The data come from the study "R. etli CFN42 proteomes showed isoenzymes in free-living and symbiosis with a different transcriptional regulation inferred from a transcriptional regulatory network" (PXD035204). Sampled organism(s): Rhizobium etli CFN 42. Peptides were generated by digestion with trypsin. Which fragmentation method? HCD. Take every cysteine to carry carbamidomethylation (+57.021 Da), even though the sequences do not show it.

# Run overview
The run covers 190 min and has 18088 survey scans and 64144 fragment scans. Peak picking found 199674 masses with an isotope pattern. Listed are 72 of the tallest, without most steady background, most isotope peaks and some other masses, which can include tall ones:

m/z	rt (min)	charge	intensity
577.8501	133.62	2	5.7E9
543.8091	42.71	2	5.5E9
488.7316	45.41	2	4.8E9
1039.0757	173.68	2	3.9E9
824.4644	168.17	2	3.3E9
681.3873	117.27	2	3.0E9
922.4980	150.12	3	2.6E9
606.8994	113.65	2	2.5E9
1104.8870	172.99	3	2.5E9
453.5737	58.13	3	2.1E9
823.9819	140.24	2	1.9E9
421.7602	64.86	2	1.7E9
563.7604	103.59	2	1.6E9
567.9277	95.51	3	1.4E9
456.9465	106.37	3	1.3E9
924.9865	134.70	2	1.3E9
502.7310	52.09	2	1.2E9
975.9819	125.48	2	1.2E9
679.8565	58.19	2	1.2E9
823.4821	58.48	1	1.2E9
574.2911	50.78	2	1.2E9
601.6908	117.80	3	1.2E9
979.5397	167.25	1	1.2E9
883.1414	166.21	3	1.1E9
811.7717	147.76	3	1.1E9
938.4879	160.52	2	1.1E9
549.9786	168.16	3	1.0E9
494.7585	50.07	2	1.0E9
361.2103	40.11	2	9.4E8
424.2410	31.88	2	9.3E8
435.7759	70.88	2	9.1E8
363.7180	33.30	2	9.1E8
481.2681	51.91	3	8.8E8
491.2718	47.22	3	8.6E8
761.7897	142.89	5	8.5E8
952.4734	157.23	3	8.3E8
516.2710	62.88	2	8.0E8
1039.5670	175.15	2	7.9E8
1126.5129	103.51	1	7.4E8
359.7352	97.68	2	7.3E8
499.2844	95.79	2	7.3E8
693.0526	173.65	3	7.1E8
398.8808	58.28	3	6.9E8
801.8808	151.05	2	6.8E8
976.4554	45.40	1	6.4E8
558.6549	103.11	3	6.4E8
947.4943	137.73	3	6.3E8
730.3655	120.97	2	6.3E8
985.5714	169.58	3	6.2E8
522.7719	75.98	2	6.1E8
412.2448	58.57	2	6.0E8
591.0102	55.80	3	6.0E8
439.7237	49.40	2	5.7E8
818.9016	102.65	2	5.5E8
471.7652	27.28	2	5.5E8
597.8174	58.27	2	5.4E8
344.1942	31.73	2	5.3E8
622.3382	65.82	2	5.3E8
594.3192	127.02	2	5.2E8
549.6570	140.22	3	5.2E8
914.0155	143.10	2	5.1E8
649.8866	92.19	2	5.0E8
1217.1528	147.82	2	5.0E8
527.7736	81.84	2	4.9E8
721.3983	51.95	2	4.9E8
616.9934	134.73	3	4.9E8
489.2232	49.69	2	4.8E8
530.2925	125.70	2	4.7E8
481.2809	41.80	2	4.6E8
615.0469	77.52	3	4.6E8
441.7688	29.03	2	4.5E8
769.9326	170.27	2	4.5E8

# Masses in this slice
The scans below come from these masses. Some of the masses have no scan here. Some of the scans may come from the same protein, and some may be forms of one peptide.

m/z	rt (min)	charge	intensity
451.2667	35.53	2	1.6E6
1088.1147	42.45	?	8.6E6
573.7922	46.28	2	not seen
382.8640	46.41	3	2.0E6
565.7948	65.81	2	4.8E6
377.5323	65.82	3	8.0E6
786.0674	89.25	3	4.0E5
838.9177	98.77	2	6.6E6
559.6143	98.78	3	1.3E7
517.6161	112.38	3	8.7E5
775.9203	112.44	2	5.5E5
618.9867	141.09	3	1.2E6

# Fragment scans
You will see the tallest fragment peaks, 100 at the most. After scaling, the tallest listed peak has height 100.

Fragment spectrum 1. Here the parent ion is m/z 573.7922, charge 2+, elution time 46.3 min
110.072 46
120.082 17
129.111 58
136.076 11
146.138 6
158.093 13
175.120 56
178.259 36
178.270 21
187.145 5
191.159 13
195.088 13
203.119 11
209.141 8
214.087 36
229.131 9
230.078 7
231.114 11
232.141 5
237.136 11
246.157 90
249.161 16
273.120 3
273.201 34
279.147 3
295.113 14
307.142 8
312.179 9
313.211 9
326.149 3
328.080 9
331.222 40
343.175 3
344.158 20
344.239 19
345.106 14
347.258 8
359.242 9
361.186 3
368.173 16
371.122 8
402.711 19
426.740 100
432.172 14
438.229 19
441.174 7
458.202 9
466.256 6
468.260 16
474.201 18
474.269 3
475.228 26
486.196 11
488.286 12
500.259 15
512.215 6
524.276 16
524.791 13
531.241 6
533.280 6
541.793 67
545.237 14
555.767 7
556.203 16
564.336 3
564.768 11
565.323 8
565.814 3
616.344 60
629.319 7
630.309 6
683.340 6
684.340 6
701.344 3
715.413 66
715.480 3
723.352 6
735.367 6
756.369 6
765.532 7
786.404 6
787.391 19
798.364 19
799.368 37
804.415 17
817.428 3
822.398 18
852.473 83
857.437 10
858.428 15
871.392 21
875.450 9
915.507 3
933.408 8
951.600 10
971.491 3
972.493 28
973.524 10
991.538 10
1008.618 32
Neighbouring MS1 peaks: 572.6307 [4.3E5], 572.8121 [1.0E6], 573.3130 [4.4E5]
Possible peptides:
* FM[Oxidation]HVQELAR (0.99)
Fragment ions:
y7++: 426.74
y2: 246.16
y7: 852.47
p-CH4SO++: 541.79
y6: 715.41
y5: 616.34
y1: 175.12
H immonium: 110.07
F immonium: 120.08
y8-CH4SO++: 468.26
b3-CH4SO: 368.17
y8++: 500.26
b3: 432.17
b2: 295.11
y1-NH3: 158.09
y4: 488.29
b2-CH4SO: 231.11
y2-NH3: 229.13
y3: 359.24
b4: 531.24

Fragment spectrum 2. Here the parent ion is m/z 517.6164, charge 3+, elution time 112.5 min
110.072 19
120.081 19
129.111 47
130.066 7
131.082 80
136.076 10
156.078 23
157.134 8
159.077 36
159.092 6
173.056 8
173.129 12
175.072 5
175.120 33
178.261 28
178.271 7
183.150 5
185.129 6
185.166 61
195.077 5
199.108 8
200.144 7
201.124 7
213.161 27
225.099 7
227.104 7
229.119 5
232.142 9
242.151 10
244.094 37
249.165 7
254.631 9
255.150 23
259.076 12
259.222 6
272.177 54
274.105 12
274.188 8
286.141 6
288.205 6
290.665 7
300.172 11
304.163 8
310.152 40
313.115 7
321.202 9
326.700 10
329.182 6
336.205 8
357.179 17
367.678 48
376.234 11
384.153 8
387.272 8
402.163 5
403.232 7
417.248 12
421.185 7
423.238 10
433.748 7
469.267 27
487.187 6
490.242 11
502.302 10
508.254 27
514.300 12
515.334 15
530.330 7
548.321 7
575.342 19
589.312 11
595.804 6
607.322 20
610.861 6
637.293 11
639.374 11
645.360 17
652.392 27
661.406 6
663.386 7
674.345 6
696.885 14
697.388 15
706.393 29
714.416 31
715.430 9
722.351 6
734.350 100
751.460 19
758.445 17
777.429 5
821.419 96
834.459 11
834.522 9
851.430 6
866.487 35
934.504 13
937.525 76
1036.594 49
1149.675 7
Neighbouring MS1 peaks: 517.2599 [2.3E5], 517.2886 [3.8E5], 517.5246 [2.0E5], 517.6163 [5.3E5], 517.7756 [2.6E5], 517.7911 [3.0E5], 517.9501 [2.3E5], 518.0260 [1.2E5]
Possible peptides:
* SADGAIVADVHQLVR (0.99)
Fragment ions:
a2: 131.08
y8: 937.53
y9: 1036.59
internal-ADG: 244.09
b2: 159.08
y7: 866.49
y1: 175.12
y8++: 469.27
y5: 652.39
y6: 751.46
y10++: 575.34
H immonium: 110.07
internal-DGAI: 357.18
y4: 515.33
y13++ 13C: 697.39
y13++: 696.89
b3: 274.11
y12++: 639.37
y6++: 376.23
y5++: 326.70
internal-GAI: 242.15
y3: 387.27
b5-H2O: 384.15
y2: 274.19
y10: 1149.68
b4-H2O: 313.12
y7++: 433.75
y11++: 610.86
internal-VAD: 286.14
b5: 402.16

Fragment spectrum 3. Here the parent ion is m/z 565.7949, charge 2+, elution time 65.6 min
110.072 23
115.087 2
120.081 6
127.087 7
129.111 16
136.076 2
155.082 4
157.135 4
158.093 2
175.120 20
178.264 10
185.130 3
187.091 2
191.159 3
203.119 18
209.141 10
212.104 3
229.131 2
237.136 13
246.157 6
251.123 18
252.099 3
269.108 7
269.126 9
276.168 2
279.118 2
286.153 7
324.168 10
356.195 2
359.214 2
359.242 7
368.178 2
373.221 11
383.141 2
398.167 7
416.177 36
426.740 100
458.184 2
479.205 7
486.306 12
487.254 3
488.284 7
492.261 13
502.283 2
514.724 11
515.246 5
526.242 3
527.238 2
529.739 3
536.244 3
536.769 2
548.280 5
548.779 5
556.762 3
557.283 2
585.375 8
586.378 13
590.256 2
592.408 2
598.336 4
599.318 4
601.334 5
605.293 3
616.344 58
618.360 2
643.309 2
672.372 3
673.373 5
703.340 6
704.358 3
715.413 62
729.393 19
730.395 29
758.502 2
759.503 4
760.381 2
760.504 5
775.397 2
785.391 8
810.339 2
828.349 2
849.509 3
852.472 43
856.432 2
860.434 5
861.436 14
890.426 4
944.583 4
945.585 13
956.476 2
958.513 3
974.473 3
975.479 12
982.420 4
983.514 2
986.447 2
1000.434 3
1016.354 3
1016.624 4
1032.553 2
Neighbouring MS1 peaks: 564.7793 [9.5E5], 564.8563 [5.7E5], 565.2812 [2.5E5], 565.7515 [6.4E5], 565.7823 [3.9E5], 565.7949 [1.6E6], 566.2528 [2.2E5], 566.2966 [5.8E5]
Relative to scan 1, the neutral mass is about 15.99 Da lighter. Recurring here: scan 1's y1, y2, y3, y4, y5, y6, y7 and y7++. Moved by the same mass, divided by the ion's charge: that scan's b2 to 279.12, b3 to 416.18, b4 to 515.25, y8++ to 492.26.
Possible peptides:
* FMHVQELAR (0.99)
Fragment ions:
y7++: 426.74
y6: 715.41
y5: 616.34
y7: 852.47
b3: 416.18
H immonium: 110.07
y1: 175.12
a2: 251.12
y8++: 492.26
internal-HV: 237.14
internal-HV-CO: 209.14
y4: 488.28
b3-H2O: 398.17
y3: 359.24
internal-MH: 269.11
F immonium: 120.08
y2: 246.16
b4: 515.25
internal-LA-CO: 157.14
y5-H2O: 598.34
y5-NH3: 599.32
internal-LA: 185.13
a4: 487.25
internal-MHV: 368.18
b2: 279.12
y2-NH3: 229.13
y8: 983.51
p-NH3++: 557.28
y1-NH3: 158.09
b8: 956.48
b5: 643.31
Likely interfering peptide: GPNMGADIPTR [z=2] - b2 155.08, b3 269.13, y2 276.17, y3 373.22, y4 486.31, y5 601.33, y6 672.37, y7 729.39, y8 860.43, y9 974.47

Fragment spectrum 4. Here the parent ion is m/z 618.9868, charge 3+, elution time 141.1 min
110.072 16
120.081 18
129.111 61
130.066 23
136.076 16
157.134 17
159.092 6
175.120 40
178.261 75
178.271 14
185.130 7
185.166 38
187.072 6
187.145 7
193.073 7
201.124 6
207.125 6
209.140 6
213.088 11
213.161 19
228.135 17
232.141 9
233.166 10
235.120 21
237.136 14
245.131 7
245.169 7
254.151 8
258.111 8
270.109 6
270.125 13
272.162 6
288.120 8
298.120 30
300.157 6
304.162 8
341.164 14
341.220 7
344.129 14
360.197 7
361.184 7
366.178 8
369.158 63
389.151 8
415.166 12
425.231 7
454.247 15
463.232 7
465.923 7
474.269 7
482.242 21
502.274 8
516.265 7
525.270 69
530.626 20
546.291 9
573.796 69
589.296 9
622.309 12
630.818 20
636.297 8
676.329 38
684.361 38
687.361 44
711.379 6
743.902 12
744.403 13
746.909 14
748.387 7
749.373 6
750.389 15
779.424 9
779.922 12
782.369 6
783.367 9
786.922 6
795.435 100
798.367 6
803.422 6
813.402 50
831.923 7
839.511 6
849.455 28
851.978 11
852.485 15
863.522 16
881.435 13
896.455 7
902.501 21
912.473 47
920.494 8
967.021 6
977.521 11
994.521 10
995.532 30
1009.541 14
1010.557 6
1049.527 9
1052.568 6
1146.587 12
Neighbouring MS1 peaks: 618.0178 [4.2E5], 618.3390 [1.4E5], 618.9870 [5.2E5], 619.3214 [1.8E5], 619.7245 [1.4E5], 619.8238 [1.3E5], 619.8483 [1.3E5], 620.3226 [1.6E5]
Possible peptides:
* [Gln->pyro-Glu]-QWALINPHVEPAGFHR (0.99)
Fragment ions:
y10++: 573.80
y9++: 525.27
b3: 369.16
y7: 813.40
y8: 912.47
y12++: 687.36
y1: 175.12
y6: 684.36
b2: 298.12
b4: 482.24
y11++: 630.82
F immonium: 120.08
H immonium: 110.07
a4: 454.25
a3: 341.16
y13++ 13C: 744.40
a2: 270.13
y10: 1146.59
y14++ 13C: 779.92
y11-NH3++: 622.31
y13++: 743.90
y9: 1049.53
y14++: 779.42
internal-HVE: 366.18
b15-H2O++: 831.92
y4: 516.27
internal-PHVE: 463.23
internal-LIN: 341.22
W immonium: 159.09

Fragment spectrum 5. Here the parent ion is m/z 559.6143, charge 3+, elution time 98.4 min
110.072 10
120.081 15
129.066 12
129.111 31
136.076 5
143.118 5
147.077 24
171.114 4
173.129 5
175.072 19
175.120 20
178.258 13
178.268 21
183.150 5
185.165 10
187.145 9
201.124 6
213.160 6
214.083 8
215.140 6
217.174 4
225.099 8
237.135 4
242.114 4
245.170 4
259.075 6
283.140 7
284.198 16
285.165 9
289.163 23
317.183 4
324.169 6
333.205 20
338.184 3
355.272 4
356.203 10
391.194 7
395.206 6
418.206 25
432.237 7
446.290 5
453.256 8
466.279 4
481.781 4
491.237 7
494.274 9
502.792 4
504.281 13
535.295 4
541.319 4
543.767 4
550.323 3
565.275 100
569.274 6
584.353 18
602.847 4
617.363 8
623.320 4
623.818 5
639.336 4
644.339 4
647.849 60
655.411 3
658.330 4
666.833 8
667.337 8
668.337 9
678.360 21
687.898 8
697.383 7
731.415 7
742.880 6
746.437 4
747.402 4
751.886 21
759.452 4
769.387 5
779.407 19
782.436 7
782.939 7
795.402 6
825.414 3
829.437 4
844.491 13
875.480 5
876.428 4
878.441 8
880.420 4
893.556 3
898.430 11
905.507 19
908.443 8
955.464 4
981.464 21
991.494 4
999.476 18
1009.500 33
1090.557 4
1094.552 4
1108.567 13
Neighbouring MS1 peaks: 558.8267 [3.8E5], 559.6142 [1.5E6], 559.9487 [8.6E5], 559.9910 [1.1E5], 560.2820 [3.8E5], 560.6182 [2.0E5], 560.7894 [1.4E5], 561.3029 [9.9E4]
Possible peptides:
* SSGISHVTETIFENR (0.99)
Fragment ions:
y4: 565.28
y8: 1009.50
y3: 418.21
a2: 147.08
y2: 289.16
y13++: 751.89
y5: 678.36
b10-H2O: 981.46
y1: 175.12
b2: 175.07
y6: 779.41
b10: 999.48
F immonium: 120.08
y9: 1108.57
b9: 898.43
H immonium: 110.07
b7: 668.34
internal-TI-CO: 187.15
y7: 908.44
y11++ 13C: 667.34
b3-H2O: 214.08
internal-SH: 225.10
y11++: 666.83
y4++: 283.14
b10-H2O++: 491.24
internal-GISH: 395.21
b6: 569.27
y13-H2O++: 742.88
internal-IS: 201.12
y14++: 795.40
internal-SHV: 324.17
internal-TI: 215.14
y10++ 13C: 623.82
internal-GI-CO: 143.12
b8: 769.39
internal-IS-CO: 173.13
y10++: 623.32
internal-GI: 171.11
b11-H2O: 1094.55
y8-H2O: 991.49
b9-H2O: 880.42
internal-HV: 237.14
y9-H2O: 1090.56
internal-ISH: 338.18

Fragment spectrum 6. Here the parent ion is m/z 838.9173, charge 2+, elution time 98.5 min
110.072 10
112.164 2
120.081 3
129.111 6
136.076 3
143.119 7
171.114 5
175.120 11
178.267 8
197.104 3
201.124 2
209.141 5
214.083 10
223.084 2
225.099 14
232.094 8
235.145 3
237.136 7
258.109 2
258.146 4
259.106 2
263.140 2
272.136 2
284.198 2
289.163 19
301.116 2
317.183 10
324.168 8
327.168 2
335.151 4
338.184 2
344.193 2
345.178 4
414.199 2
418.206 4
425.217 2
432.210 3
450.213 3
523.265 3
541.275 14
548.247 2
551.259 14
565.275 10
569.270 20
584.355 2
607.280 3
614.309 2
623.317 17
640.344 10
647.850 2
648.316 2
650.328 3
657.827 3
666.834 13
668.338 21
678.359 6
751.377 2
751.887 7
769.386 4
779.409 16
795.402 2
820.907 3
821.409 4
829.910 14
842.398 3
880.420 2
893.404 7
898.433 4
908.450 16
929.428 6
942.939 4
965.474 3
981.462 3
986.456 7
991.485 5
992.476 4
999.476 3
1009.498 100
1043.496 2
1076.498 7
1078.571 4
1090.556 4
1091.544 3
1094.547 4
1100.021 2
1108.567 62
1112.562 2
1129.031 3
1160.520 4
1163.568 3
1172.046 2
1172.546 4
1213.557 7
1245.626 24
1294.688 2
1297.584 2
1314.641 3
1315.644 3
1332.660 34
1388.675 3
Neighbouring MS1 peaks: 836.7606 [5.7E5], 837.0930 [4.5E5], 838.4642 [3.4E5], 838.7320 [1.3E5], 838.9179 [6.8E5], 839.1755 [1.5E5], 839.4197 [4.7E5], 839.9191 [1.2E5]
The same neutral mass as scan 5, in a different charge state and at about the same time. Shared peaks include that scan's y6, y7, y8, y9, y10++, y11++, y13++ and y14++.
Possible peptides:
* SSGISHVTETIFENR (0.99)
Fragment ions:
y8: 1009.50
y9: 1108.57
y11: 1332.66
y10: 1245.63
b7: 668.34
b6: 569.27
y2: 289.16
y10++: 623.32
y6: 779.41
y7: 908.45
internal-SH: 225.10
a6: 541.28
b6-H2O: 551.26
p-H2O++: 829.91
y11++: 666.83
y1: 175.12
y4: 565.28
H immonium: 110.07
a4: 317.18
b3-H2O: 214.08
a7: 640.34
internal-SHV: 324.17
b3: 232.09
y13++: 751.89
internal-HV: 237.14
internal-GI-CO: 143.12
y5: 678.36
internal-GI: 171.11
internal-HV-CO: 209.14
y8-H2O: 991.49
internal-SGI: 258.15
b8: 769.39
y9-H2O: 1090.56
b11-H2O: 1094.55
y8-NH3: 992.48
b4: 345.18
b9: 898.43
y3: 418.21
b7-H2O: 650.33
y11-NH3: 1315.64
y11-H2O++: 657.83
y11-H2O: 1314.64
b10-H2O: 981.46
b10: 999.48
b13: 1388.68
F immonium: 120.08
internal-SH-CO: 197.10
y9-NH3: 1091.54
b5: 432.21
b5-H2O: 414.20
y2-NH3: 272.14
internal-SHVT: 425.22
y10-H2O++: 614.31
internal-ISH: 338.18
y14++: 795.40
y4-NH3: 548.25
b8-H2O: 751.38
b9-H2O: 880.42
b11: 1112.56
b4-H2O: 327.17
internal-IS: 201.12

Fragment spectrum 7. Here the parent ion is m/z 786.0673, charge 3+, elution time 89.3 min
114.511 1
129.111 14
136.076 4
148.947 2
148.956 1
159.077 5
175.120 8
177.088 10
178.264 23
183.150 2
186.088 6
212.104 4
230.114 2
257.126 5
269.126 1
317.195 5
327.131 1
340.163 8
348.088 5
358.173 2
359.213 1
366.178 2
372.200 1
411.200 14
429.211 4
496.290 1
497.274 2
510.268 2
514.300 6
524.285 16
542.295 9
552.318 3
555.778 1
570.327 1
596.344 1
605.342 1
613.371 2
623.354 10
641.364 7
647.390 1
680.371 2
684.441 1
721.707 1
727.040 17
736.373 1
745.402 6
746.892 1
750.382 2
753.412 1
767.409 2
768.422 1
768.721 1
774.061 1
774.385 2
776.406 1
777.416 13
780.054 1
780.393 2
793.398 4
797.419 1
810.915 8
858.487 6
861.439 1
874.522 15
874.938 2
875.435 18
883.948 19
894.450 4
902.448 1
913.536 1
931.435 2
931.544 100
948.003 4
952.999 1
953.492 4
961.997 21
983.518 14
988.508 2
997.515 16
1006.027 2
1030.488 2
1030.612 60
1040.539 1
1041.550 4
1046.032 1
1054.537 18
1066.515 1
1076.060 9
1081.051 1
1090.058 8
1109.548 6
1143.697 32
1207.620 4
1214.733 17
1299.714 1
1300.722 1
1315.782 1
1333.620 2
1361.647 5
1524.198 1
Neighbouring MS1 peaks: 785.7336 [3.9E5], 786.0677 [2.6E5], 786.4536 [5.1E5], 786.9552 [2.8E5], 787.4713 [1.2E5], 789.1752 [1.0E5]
Possible peptides: not identified

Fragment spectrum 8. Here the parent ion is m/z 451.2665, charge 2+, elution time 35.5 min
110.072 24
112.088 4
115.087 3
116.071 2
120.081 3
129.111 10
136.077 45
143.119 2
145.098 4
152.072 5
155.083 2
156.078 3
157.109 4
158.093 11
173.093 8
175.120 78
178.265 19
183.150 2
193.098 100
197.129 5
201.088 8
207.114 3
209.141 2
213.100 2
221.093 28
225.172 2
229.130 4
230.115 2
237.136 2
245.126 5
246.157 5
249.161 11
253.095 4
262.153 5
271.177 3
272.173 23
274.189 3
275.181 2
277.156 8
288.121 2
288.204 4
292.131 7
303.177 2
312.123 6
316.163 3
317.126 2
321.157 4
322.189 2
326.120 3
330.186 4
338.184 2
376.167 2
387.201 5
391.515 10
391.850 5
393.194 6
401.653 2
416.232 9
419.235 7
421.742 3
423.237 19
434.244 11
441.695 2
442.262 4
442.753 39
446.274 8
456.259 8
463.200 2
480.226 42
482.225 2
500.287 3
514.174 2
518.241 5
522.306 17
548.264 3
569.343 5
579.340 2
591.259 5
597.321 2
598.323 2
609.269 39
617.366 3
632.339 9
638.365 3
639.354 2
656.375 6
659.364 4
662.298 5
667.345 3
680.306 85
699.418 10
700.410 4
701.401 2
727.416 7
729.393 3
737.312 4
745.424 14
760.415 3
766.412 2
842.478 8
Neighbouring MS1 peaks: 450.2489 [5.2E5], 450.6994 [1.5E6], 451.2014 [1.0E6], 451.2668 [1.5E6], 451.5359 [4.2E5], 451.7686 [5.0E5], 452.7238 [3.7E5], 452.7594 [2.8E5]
Possible peptides:
* RLGEISAR (0.99)
Fragment ions:
y1: 175.12
p-NH3++: 442.75
y7: 745.42
y1-NH3: 158.09
a7: 699.42
y6: 632.34
b4: 456.26
y4: 446.27
b7: 727.42
b6: 656.38
b5: 569.34
y2: 246.16
y2-NH3: 229.13
p-H2O++: 442.26
y1-H2O: 157.11
R-NH3 immonium: 112.09
y3-NH3: 316.16
b6-H2O: 638.37
b6-NH3: 639.35

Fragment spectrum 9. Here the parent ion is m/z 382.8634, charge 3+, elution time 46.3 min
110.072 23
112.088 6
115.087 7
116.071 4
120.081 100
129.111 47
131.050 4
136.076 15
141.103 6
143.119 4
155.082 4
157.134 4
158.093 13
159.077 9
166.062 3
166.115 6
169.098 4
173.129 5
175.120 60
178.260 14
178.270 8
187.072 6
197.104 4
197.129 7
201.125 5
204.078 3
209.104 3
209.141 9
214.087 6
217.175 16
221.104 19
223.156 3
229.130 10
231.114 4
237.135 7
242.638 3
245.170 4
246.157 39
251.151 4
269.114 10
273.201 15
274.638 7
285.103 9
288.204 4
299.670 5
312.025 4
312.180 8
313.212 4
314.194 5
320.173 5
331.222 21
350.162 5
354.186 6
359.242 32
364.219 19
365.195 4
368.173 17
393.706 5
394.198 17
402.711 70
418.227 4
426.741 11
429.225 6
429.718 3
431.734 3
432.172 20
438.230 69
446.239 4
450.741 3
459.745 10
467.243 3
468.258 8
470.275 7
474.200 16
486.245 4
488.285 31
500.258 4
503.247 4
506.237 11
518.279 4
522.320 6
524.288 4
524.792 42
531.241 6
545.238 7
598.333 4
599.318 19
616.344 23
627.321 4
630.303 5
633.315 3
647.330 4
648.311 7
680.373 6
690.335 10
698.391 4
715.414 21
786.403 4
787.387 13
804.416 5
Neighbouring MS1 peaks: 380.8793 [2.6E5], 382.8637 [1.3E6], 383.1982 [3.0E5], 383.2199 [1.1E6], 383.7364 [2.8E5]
The same neutral mass as scan 1, in a different charge state and at about the same time. The peaks in common include scan 1's y1, y2, y3, y4, y5, y6, y7++ and y8++.
Possible peptides:
* FM[Oxidation]HVQELAR (0.99)
Fragment ions:
F immonium: 120.08
y1: 175.12
y2: 246.16
y3: 359.24
y4: 488.29
y5: 616.34
H immonium: 110.07
y6: 715.41
b3: 432.17
y5-NH3: 599.32
b3-CH4SO: 368.17
y1-NH3: 158.09
y7++: 426.74
y2-NH3: 229.13
y8-CH4SO++: 468.26
y4-H2O: 470.28
b4: 531.24
R-NH3 immonium: 112.09
y5-H2O++: 299.67
y5-H2O: 598.33
b2-CH4SO: 231.11
y7-NH3++: 418.23
y6-NH3: 698.39
a4: 503.25
y8++: 500.26
internal-HVQ: 365.20
b4-CH4SO: 467.24

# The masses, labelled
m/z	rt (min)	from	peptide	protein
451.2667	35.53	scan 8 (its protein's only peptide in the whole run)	RLGEISAR	Hypothetical conserved protein (Q2K630) (rests on one peptide)
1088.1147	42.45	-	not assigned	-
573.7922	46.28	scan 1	FM[Oxidation]HVQELAR	murA
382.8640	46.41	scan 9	FM[Oxidation]HVQELAR	murA
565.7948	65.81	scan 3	FMHVQELAR	murA
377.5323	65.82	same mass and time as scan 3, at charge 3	FMHVQELAR	murA
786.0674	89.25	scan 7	not assigned	-
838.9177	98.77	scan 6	SSGISHVTETIFENR	murA
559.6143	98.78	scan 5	SSGISHVTETIFENR	murA
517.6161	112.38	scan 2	SADGAIVADVHQLVR	Hypothetical conserved protein (Q2JZT2)
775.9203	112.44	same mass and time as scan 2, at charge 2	SADGAIVADVHQLVR	Hypothetical conserved protein (Q2JZT2)
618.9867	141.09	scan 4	[Gln->pyro-Glu]-QWALINPHVEPAGFHR	Hypothetical conserved protein (Q2JZT2)

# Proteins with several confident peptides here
- Scans 1, 3, 5, 6 and 9: 2 peptides of UDP-N-acetylglucosamine 1-carboxyvinyltransferase (murA, Q2KCP0). These scans cover residues 329-352 of its 430 residues.
- Scans 2 and 4: 2 peptides of Hypothetical conserved protein (RHE_PF00010, Q2JZT2). These scans cover residues 55-85 of its 117 residues.